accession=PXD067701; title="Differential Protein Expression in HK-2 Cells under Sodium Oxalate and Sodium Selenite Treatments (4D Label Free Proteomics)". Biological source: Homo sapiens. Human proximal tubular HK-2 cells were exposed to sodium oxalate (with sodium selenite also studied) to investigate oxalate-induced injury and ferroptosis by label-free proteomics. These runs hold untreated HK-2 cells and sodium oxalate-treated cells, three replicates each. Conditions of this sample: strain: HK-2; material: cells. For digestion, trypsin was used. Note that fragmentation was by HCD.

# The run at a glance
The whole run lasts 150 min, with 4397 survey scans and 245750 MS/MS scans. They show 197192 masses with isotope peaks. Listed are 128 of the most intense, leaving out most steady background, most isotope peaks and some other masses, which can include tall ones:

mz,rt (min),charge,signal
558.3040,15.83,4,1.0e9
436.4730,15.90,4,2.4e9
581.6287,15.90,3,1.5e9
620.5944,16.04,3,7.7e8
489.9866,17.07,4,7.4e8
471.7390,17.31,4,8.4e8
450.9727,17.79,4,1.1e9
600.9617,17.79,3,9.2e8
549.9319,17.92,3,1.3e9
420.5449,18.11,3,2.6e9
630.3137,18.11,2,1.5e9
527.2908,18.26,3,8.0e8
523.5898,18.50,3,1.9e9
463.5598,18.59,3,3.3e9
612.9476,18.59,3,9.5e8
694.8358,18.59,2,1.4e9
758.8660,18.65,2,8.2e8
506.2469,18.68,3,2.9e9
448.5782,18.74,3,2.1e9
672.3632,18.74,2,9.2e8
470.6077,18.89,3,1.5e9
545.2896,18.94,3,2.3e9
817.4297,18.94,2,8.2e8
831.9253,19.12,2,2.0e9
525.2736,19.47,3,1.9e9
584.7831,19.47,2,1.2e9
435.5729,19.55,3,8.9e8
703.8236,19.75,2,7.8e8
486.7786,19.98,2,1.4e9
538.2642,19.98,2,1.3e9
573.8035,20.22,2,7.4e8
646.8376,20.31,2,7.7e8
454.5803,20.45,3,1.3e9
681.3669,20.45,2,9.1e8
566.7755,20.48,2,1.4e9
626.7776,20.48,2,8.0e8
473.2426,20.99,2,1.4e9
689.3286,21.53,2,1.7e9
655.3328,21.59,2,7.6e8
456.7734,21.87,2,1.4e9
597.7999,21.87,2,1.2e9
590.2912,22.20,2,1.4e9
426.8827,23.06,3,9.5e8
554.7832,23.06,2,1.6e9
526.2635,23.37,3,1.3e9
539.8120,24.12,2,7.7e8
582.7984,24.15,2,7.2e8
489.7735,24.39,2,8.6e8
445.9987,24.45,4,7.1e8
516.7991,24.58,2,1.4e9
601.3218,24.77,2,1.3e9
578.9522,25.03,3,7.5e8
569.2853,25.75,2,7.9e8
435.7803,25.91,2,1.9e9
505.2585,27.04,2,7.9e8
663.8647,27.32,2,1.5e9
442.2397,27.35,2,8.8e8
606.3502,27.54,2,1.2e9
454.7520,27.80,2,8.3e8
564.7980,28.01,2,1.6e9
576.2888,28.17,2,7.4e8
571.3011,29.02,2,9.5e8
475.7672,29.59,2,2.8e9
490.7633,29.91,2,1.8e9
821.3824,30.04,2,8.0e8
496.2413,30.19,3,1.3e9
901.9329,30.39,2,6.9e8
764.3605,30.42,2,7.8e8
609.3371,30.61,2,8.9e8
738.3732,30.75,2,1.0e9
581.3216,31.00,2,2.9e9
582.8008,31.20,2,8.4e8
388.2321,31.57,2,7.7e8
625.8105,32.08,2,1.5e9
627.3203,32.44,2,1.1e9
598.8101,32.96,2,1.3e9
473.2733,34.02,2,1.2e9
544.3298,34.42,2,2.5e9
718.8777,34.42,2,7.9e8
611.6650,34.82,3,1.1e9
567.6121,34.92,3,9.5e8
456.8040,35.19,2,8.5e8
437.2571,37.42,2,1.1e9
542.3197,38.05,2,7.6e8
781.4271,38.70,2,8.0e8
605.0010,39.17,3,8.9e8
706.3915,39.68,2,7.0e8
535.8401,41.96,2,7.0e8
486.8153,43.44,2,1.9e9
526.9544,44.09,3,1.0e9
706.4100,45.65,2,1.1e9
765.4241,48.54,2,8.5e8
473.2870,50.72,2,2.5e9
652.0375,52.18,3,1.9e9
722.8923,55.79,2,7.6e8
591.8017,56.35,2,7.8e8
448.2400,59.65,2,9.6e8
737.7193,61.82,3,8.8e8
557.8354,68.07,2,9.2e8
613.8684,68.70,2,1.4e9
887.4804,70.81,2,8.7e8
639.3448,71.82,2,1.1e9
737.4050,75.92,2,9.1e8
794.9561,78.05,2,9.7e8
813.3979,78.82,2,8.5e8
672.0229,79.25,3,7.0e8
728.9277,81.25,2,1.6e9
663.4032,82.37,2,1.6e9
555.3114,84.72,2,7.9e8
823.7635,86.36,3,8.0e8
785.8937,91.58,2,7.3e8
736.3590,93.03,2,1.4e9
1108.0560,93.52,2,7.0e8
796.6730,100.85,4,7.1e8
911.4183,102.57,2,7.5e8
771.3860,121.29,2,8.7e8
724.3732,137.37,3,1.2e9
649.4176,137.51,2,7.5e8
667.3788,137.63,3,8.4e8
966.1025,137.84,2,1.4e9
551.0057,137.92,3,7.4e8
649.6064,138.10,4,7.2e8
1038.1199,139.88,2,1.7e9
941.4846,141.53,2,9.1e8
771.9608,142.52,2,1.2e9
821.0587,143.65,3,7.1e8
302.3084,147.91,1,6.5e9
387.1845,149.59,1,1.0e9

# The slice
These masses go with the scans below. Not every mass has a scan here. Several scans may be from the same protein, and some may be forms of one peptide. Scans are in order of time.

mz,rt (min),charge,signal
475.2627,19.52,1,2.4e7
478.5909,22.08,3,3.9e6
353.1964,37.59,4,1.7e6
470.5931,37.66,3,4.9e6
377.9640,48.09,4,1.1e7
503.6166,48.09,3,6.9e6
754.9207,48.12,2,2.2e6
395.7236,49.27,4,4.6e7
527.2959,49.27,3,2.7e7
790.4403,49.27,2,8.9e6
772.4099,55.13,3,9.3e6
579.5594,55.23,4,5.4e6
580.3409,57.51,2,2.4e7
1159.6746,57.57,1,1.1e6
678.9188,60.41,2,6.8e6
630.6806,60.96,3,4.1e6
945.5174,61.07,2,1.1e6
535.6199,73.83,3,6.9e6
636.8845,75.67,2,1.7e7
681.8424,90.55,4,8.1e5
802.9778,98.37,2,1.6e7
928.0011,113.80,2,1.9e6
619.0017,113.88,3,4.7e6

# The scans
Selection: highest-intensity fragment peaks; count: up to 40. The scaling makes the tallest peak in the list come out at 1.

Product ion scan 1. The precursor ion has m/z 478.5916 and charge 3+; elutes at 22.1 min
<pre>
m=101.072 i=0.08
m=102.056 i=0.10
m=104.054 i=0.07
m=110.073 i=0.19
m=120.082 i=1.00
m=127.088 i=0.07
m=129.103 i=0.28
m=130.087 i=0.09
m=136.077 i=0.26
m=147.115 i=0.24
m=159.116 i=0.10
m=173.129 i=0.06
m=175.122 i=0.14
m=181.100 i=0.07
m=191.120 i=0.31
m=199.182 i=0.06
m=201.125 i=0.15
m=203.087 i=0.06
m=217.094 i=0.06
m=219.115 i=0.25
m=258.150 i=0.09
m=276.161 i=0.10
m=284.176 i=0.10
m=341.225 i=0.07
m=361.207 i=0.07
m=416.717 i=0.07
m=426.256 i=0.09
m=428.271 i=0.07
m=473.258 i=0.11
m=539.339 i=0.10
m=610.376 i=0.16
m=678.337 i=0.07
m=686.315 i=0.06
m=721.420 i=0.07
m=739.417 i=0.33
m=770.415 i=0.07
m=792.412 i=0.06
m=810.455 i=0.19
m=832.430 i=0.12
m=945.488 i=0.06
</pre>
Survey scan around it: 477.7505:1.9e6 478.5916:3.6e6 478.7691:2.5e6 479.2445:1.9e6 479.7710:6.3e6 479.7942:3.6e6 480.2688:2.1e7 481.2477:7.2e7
Candidate sequences:
* FNQVLGDDEKLR	90%
Interpreted peaks: 175.122 is y1 +R | 832.430 is y7 | 416.717 is y7++ | 473.258 is y8++ +L | 341.225 is QVL internal | 101.072 is Q immonium | 102.056 is E immonium | 120.082 is F immonium

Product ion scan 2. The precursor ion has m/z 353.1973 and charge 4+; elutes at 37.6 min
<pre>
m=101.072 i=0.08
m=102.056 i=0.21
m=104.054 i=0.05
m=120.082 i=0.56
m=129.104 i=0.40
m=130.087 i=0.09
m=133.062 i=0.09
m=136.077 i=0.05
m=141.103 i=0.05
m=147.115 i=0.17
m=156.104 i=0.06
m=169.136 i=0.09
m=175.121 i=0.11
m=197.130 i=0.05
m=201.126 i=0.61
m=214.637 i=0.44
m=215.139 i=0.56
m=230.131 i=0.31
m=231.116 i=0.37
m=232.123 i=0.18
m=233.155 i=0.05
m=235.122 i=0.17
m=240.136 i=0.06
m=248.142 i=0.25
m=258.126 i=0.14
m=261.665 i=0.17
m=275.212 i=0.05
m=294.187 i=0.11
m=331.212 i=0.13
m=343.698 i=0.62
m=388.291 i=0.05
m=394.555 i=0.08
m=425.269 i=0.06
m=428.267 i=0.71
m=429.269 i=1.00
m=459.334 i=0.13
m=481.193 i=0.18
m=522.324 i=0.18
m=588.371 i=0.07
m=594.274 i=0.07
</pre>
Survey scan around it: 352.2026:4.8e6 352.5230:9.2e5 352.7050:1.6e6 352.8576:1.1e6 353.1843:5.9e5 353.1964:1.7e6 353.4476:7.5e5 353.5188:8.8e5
Candidate sequences:
* DIPHMDIEALKK	98%
Interpreted peaks: 147.115 is y1 +K | 275.212 is y2 +K | 388.291 is y3 +L | 459.334 is y4 +A | 588.371 is y5 +E | 394.555 is y10+++ | 232.123 is b4++ | 594.274 is b5 +M | 129.104 is y1-H2O | 130.087 is y1-NH3 | 201.126 is a2 | 102.056 is E immonium | 104.054 is M immonium

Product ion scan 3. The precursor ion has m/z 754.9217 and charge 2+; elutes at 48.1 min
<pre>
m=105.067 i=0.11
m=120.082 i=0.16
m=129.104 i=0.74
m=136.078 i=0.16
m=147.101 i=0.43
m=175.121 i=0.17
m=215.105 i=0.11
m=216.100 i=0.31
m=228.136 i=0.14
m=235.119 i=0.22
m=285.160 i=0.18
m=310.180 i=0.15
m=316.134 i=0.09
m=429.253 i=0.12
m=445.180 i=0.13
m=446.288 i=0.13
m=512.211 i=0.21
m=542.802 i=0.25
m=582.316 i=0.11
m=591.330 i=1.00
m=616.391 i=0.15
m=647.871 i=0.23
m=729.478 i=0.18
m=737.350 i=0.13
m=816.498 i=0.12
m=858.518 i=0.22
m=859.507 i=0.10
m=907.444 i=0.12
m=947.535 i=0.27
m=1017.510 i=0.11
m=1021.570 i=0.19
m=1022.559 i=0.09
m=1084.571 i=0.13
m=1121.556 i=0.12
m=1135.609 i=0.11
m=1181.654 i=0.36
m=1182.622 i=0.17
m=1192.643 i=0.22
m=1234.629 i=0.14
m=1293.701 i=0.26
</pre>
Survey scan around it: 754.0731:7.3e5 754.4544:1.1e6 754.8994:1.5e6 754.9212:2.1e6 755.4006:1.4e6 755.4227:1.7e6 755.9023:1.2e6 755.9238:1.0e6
Candidate sequences:
* VDIPHMDIEALKK	99%
Interpreted peaks: 816.498 is y7 | 947.535 is y8 +M | 542.802 is y9++ +H | 1181.654 is y10 +P | 591.330 is y10++ | 647.871 is y11++ +I | 215.105 is b2 +VD | 1121.556 is b10 | 1234.629 is b11 +L | 129.104 is y1-H2O | 582.316 is y10-H2O++ | 310.180 is b3-H2O

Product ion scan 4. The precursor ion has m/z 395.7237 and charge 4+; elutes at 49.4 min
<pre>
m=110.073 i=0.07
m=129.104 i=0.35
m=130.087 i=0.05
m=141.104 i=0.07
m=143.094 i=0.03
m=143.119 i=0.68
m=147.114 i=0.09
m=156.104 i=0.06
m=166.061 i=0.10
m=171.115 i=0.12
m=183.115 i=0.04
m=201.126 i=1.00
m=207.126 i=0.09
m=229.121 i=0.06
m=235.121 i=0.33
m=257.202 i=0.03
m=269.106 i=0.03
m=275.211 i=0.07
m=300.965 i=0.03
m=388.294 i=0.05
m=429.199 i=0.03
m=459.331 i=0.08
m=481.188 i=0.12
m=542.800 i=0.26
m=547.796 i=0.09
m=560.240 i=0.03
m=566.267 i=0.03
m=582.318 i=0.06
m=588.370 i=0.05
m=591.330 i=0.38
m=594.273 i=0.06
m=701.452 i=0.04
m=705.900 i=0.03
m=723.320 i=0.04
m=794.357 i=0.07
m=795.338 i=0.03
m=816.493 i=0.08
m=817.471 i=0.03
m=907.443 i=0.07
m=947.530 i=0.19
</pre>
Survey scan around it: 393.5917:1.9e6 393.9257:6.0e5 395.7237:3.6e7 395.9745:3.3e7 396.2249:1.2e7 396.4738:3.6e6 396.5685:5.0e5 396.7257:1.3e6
Relative to scan 3, the neutral mass is about 71.04 Da heavier. The peaks in common include that scan's y7, y8, y9++ and y10++.
Candidate sequences:
* AVDIPHMDIEALKK	99%
Interpreted peaks: 147.114 is y1 +K | 275.211 is y2 +K | 388.294 is y3 +L | 459.331 is y4 +A | 588.370 is y5 +E | 701.452 is y6 +I | 816.493 is y7 +D | 947.530 is y8 +M | 542.800 is y9++ +H | 591.330 is y10++ +P | 171.115 is b2 +AV | 129.104 is y1-H2O | 130.087 is y1-NH3 | 257.202 is y2-H2O | 582.318 is y10-H2O++ | 143.119 is a2 | 201.126 is DI-CO internal | 207.126 is PH-CO internal | 229.121 is DI internal | 235.121 is PH internal | 269.106 is HM internal | 429.199 is DIEA internal | 481.188 is PHMD internal | 594.273 is PHMDI internal | 723.320 is PHMDIE internal | 110.073 is H immonium

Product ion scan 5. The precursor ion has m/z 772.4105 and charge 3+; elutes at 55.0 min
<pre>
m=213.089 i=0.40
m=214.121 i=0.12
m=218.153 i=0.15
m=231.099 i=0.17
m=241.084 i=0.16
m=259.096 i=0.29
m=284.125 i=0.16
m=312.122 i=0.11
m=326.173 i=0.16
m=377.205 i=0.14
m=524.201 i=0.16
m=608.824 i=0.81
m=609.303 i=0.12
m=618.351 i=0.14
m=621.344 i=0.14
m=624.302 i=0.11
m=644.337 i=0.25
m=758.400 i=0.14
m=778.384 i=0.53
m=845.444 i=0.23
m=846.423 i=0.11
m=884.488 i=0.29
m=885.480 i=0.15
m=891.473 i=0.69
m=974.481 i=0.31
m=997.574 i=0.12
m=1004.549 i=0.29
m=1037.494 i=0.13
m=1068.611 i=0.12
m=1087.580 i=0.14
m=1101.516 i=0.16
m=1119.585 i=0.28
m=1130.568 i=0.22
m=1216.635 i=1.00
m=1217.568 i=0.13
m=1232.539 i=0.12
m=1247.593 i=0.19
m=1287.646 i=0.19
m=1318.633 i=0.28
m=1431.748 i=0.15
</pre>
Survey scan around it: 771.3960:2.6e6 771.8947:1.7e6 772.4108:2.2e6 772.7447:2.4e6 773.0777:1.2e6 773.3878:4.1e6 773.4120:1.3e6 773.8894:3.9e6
Candidate sequences:
* KIDGQQTIIAC[+57.0215]IESHQFQAK	90%
Interpreted peaks: 218.153 is y2 +AK | 621.344 is y5 +QFQ | 758.400 is y6 +H | 845.444 is y7 +S | 974.481 is y8 +E | 1247.593 is y10 +C[+57.0215]I | 624.302 is y10++ | 1318.633 is y11 +A | 884.488 is b8 | 997.574 is b9 +I | 1068.611 is b10 +A | 377.205 is b7-H2O++

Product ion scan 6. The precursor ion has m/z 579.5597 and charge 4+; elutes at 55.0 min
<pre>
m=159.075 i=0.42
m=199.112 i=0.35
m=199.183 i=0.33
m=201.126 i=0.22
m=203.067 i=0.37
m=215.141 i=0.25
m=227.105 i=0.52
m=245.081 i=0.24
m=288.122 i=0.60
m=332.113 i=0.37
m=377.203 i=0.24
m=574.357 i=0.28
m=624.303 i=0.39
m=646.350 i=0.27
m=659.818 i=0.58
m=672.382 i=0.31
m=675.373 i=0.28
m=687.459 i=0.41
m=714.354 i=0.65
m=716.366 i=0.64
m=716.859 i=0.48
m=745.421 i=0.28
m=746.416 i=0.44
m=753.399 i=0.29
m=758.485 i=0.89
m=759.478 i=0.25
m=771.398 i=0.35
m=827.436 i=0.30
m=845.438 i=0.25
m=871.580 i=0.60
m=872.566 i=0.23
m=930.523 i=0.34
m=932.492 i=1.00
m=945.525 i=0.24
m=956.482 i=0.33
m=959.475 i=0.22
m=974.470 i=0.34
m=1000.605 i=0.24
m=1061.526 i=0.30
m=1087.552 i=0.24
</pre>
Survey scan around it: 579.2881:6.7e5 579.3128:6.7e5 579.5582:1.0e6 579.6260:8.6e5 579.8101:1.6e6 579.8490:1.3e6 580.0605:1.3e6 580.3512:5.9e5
The same neutral mass as scan 5, at another charge and at about the same time. The peaks in common include scan 5's y7, y8 and y10++.
Candidate sequences:
* KIDGQQTIIAC[+57.0215]IESHQFQAK	90%
Interpreted peaks: 845.438 is y7 | 974.470 is y8 +E | 1087.552 is y9 +I | 624.303 is y10++ +C[+57.0215] | 659.818 is y11++ +A | 716.366 is y12++ +I | 771.398 is b7 | 201.126 is y2-NH3 | 827.436 is y7-H2O | 956.482 is y8-H2O | 199.112 is b4-NH3++ | 753.399 is b7-H2O | 377.203 is b7-H2O++

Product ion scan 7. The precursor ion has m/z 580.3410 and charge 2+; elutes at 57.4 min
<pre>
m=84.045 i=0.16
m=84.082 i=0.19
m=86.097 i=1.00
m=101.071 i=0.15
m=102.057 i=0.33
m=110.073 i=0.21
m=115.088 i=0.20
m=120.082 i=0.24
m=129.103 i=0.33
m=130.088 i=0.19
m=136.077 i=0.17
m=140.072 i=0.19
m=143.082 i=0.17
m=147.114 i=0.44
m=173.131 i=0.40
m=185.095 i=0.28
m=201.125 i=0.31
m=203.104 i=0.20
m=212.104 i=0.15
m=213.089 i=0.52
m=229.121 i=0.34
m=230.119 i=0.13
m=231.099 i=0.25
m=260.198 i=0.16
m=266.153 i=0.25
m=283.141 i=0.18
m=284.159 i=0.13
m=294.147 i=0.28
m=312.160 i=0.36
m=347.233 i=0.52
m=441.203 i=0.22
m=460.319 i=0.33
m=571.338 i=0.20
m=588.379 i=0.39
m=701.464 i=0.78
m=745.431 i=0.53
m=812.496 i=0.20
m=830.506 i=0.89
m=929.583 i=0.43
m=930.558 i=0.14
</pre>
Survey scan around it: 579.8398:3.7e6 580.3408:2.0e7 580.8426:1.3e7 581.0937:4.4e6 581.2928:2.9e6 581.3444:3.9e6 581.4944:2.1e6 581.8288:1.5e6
Candidate sequences:
* ETVELQISLK	99%
Interpreted peaks: 147.114 is y1 +K | 260.198 is y2 +L | 347.233 is y3 +S | 460.319 is y4 +I | 588.379 is y5 +Q | 701.464 is y6 +L | 830.506 is y7 +E | 929.583 is y8 +V | 231.099 is b2 +ET | 129.103 is y1-H2O | 130.088 is y1-NH3 | 812.496 is y7-H2O | 213.089 is b2-H2O | 312.160 is b3-H2O | 441.203 is b4-H2O | 102.057 is a1 | 203.104 is a2 | 571.338 is precursor-H2O++ | 173.131 is TV-CO internal | 201.125 is TV internal | 229.121 is VE internal | 84.045 is E-H2O immonium | 84.082 is K-NH3 immonium | 86.097 is L/I immonium | 101.071 is Q immonium

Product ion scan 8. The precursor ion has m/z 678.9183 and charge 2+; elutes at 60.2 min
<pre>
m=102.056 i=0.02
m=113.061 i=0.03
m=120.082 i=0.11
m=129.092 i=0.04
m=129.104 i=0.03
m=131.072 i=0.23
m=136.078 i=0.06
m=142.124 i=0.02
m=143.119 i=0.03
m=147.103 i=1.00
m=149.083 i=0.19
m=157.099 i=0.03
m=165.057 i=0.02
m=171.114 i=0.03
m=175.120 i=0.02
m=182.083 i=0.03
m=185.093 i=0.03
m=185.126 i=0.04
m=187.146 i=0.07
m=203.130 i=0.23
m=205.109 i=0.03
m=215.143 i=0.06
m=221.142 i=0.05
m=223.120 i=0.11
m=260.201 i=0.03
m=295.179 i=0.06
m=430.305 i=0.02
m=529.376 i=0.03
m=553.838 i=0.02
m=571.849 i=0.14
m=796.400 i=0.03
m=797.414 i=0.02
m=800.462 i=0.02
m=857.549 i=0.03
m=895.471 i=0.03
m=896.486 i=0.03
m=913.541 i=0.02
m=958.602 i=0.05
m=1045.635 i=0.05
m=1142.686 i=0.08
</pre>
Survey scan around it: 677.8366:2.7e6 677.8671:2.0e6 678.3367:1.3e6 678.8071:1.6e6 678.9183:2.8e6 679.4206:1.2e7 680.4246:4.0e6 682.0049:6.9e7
Candidate sequences:
* ITPSTTQVVGILK	99%
Interpreted peaks: 260.201 is y2 +LK | 430.305 is y4 +GI | 529.376 is y5 +V | 857.549 is y8 +TQV | 958.602 is y9 +T | 1045.635 is y10 +S | 1142.686 is y11 +P | 571.849 is y11++ | 215.143 is b2 +IT | 129.104 is y1-H2O | 187.146 is a2

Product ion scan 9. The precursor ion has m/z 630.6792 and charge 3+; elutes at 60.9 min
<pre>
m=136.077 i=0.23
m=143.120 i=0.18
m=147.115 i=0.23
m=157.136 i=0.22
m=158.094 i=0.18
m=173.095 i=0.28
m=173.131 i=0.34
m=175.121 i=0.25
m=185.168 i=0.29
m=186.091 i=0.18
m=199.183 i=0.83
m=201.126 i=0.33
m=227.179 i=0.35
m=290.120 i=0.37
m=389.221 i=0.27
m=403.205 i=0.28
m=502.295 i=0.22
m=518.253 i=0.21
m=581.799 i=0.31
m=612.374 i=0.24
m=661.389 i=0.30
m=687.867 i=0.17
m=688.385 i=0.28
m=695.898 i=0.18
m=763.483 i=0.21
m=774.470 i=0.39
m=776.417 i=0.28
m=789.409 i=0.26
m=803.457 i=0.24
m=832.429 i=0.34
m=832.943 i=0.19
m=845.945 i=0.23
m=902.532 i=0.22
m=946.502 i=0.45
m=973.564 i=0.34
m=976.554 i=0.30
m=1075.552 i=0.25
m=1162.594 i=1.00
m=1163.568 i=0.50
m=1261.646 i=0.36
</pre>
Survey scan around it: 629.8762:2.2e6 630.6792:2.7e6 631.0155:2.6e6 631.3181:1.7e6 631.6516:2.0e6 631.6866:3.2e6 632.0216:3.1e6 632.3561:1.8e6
Candidate sequences:
* LLSAMLVSEGDLTEQKR	90%
Interpreted peaks: 175.121 is y1 +R | 774.470 is y6 | 946.502 is y8 +GD | 1075.552 is y9 +E | 1162.594 is y10 +S | 581.799 is y10++ | 1261.646 is y11 +V | 687.867 is y12++ +L | 832.429 is y15++ +SAM | 227.179 is b2 +LL | 158.094 is y1-NH3 | 199.183 is a2 | 290.120 is SAM internal | 403.205 is LSAM internal

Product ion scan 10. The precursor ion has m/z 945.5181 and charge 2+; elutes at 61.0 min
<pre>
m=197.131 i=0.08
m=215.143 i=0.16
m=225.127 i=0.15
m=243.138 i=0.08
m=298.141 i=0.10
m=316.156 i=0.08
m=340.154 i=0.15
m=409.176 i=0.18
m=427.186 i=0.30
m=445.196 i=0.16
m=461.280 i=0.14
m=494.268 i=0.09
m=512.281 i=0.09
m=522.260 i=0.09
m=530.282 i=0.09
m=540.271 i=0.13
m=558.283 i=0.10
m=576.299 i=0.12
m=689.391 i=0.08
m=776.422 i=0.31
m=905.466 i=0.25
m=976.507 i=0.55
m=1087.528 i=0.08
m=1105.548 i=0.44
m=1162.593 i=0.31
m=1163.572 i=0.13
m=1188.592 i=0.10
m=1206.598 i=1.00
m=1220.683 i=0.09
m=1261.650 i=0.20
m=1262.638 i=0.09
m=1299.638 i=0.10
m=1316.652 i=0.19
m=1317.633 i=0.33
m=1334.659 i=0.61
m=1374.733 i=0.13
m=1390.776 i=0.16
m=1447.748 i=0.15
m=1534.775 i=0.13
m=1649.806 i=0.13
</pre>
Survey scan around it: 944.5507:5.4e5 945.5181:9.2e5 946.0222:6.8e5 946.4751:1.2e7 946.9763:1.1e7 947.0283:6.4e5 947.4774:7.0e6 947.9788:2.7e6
Candidate sequences:
* LLSAMLVSEGDLTEQKR	60%
Interpreted peaks: 1162.593 is y10 | 1261.650 is y11 +V | 1374.733 is y12 +L

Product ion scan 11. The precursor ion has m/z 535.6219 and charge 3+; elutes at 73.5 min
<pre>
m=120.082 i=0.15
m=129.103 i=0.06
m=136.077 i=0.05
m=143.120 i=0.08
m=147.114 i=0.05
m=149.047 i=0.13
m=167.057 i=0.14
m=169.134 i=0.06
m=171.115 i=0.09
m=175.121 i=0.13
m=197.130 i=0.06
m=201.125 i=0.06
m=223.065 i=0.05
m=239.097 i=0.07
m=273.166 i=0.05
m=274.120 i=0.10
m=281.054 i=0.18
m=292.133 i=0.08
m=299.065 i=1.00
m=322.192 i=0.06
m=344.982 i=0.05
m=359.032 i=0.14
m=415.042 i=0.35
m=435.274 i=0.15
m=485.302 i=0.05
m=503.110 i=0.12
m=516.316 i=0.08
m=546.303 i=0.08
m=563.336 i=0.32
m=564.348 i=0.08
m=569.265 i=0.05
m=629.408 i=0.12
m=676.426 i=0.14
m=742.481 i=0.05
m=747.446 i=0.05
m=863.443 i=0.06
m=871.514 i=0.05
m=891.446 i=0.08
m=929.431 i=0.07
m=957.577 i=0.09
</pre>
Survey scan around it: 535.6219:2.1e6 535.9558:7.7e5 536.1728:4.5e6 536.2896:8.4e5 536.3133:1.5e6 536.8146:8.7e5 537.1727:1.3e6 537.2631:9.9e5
Candidate sequences:
* EDDKVAEAAIQIFR	90%
Interpreted peaks: 175.121 is y1 +R | 322.192 is y2 +F | 435.274 is y3 +I | 563.336 is y4 +Q | 676.426 is y5 +I | 747.446 is y6 +A | 929.431 is b9 | 546.303 is y4-NH3 | 569.265 is b5-H2O | 120.082 is F immonium

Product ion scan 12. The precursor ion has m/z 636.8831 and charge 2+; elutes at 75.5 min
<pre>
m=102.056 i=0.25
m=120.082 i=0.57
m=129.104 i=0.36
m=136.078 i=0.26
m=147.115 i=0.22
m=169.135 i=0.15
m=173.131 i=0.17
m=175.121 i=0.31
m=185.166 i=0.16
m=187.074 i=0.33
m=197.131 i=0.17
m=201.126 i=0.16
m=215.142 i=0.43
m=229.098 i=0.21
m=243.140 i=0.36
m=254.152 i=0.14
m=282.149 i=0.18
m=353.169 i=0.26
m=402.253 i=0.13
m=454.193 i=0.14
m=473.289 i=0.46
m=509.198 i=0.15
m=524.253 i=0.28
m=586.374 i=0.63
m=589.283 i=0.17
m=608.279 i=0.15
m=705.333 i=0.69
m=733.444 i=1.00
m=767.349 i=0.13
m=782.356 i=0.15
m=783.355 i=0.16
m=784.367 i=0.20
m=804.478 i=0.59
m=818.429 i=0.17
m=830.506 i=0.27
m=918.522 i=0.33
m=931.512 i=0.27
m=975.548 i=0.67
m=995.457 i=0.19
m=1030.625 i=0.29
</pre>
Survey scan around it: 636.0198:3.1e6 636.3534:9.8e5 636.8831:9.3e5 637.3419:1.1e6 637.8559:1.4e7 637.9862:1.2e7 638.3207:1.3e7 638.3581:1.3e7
Candidate sequences:
* LETVELQISLK	55%
Interpreted peaks: 147.115 is y1 +K | 830.506 is y7 | 1030.625 is y9 +TV | 129.104 is y1-H2O | 215.142 is a2 | 102.056 is E immonium

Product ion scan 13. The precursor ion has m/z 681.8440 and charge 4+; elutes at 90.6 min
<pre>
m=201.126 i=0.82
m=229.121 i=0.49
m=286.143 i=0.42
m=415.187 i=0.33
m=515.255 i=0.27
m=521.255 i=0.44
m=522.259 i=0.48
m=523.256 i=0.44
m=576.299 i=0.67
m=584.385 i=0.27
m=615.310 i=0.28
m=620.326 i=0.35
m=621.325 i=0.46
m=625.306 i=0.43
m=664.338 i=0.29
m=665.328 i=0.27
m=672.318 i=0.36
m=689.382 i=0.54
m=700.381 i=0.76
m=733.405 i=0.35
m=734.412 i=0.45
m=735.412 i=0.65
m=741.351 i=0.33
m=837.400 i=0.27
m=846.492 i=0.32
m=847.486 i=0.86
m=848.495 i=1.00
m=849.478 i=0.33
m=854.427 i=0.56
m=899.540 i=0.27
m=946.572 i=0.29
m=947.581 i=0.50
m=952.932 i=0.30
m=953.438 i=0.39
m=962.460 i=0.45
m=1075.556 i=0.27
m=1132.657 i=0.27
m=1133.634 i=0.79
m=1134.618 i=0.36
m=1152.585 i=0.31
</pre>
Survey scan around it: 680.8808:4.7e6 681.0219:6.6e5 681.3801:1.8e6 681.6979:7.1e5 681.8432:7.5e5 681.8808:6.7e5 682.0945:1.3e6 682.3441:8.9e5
Candidate sequences:
* LSFTHPTSFHSAETYESLLQC[+57.0215]LR	50%
Interpreted peaks: 576.299 is y4 | 689.382 is y5 +L | 201.126 is b2 +LS | 962.460 is y16-NH3++ | 665.328 is b6-H2O | 952.932 is b17-H2O++ | 953.438 is b17-H2O++ iso1

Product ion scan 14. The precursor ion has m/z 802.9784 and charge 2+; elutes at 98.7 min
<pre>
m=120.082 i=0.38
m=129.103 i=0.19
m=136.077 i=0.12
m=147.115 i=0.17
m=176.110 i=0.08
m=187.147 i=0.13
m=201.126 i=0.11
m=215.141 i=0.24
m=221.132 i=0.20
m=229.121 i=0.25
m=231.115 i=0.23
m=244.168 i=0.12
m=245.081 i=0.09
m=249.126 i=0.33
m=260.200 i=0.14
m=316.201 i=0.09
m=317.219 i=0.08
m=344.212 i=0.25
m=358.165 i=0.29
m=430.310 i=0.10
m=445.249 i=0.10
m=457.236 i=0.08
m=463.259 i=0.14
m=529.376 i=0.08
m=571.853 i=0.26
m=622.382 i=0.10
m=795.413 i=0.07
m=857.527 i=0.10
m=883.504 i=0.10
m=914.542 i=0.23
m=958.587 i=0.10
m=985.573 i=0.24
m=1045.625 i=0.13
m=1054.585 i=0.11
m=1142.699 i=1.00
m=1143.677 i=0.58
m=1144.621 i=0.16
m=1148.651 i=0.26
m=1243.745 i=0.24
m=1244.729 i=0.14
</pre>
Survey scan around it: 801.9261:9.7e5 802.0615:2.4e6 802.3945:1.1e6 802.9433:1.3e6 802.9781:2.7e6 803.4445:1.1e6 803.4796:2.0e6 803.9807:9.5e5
Compared with scan 8, this peptide measures about 248.12 Da heavier. Recurring here: scan 8's y2, y4, y5, y9, y10, y11 and y11++. Moved by the same mass: scan 8's b2 to 463.259 (b4 here).
Candidate sequences:
* FTITPSTTQVVGILK	99%
Interpreted peaks: 147.115 is y1 +K | 260.200 is y2 +L | 430.310 is y4 +GI | 529.376 is y5 +V | 958.587 is y9 | 1045.625 is y10 +S | 1142.699 is y11 +P | 571.853 is y11++ | 1243.745 is y12 +T | 622.382 is y12++ | 249.126 is b2 +FT | 463.259 is b4 +IT | 129.103 is y1-H2O | 231.115 is b2-H2O | 445.249 is b4-H2O | 221.132 is a2 | 187.147 is TI-CO internal | 215.141 is TI internal | 120.082 is F immonium

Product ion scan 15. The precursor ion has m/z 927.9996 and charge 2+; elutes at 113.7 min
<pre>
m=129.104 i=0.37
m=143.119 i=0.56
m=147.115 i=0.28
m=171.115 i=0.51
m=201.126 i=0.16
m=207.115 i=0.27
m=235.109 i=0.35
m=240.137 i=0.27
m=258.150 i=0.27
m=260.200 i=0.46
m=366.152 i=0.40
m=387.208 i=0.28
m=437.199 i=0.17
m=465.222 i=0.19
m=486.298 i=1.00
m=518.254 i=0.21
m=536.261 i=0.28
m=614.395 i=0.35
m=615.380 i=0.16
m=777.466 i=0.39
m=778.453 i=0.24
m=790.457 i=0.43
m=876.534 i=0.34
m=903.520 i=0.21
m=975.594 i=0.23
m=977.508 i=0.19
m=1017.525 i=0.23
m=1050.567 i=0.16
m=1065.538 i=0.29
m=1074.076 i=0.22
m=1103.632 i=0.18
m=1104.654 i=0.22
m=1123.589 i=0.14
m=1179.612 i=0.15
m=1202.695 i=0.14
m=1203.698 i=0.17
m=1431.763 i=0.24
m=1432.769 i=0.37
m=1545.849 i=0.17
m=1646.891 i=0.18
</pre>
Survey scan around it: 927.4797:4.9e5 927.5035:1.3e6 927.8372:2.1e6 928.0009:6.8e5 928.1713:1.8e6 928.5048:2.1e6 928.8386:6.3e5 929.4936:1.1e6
Candidate sequences:
* DLFGDKEFLPQSAFLK	90%
Interpreted peaks: 147.115 is y1 +K | 260.200 is y2 +L | 790.457 is y7 | 1065.538 is b9 | 129.104 is y1-H2O | 201.126 is a2

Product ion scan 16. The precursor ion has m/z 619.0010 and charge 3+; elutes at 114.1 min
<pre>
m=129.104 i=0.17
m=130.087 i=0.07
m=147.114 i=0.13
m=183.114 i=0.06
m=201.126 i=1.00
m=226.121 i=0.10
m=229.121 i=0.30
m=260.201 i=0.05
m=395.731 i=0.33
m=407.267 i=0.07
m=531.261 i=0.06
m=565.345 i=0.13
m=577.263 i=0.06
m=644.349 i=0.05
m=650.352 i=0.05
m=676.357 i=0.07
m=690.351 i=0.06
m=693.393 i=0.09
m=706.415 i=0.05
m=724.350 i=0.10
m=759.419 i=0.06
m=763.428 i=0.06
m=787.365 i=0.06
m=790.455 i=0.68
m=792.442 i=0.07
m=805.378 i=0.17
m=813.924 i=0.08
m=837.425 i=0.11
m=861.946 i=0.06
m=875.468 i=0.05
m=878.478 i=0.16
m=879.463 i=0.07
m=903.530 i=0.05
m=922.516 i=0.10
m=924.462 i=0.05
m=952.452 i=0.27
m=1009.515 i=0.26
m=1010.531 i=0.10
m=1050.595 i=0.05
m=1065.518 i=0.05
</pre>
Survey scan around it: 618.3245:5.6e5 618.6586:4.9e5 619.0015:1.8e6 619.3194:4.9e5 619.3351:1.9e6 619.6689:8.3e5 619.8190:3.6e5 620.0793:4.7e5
The same neutral mass as scan 15, in a different charge state and at about the same time. The peaks in common include scan 15's b9, y1, y2 and y7.
Candidate sequences:
* DLFGDKEFLPQSAFLK	99%
Interpreted peaks: 147.114 is y1 +K | 260.201 is y2 +L | 407.267 is y3 +F | 565.345 is y5 +SA | 693.393 is y6 +Q | 790.455 is y7 +P | 395.731 is y7++ | 903.530 is y8 +L | 1050.595 is y9 +F | 813.924 is y14++ | 229.121 is b2 +DL | 805.378 is b7 | 952.452 is b8 +F | 1065.518 is b9 +L | 129.104 is y1-H2O | 130.087 is y1-NH3 | 676.357 is y6-NH3 | 861.946 is y15-NH3++ | 787.365 is b7-H2O | 201.126 is a2 | 226.121 is PQ internal | 531.261 is PQSAF internal | 644.349 is PQSAFL internal

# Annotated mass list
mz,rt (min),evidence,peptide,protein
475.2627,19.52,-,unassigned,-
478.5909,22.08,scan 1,FNQVLGDDEKLR,PDS5A
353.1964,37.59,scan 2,DIPHMDIEALKK,RPL10A
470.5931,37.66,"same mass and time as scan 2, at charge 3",DIPHMDIEALKK,RPL10A
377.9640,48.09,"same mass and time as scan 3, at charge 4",VDIPHMDIEALKK,RPL10A
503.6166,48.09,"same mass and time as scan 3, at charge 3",VDIPHMDIEALKK,RPL10A
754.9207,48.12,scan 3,VDIPHMDIEALKK,RPL10A
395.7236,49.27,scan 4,AVDIPHMDIEALKK,RPL10A
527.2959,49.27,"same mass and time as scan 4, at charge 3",AVDIPHMDIEALKK,RPL10A
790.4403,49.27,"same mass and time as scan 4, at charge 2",AVDIPHMDIEALKK,RPL10A
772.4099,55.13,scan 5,KIDGQQTIIAC[+57.0215]IESHQFQAK,CAPZA2
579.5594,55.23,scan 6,KIDGQQTIIAC[+57.0215]IESHQFQAK,CAPZA2
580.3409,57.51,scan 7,ETVELQISLK,RPL10A
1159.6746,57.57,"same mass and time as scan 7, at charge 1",ETVELQISLK,RPL10A
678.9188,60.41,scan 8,ITPSTTQVVGILK,CAPZA2
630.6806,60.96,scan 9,LLSAMLVSEGDLTEQKR,PDS5A
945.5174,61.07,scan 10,LLSAMLVSEGDLTEQKR (uncertain),"PDS5A, if the peptide is right"
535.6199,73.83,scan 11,EDDKVAEAAIQIFR,PDS5A
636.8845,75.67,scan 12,LETVELQISLK (uncertain),"RPL10A, if the peptide is right"
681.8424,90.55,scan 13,LSFTHPTSFHSAETYESLLQC[+57.0215]LR (only a guess),"PDS5A, if the peptide is right"
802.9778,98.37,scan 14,FTITPSTTQVVGILK,CAPZA2
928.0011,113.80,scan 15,DLFGDKEFLPQSAFLK,LIPA
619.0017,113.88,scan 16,DLFGDKEFLPQSAFLK,LIPA

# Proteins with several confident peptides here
- Scans 1, 9 and 11: 3 peptides of Sister chromatid cohesion protein PDS5 homolog A (PDS5A, Q29RF7). These scans cover residues 559-570, 690-703 and 863-879 of its 1337 residues. Scans 10 and 13 may belong here too.
- Scans 2, 3, 4 and 7: 4 peptides of Large ribosomal subunit protein uL1 (RPL10A, P62906). These scans cover residues 30-39 and 79-92 of its 217 residues. Scan 12 may belong here too.
- Scans 5, 6, 8 and 14: 3 peptides of F-actin-capping protein subunit alpha-2 (CAPZA2, P47755). These scans cover residues 147-166 and 179-193 of its 286 residues.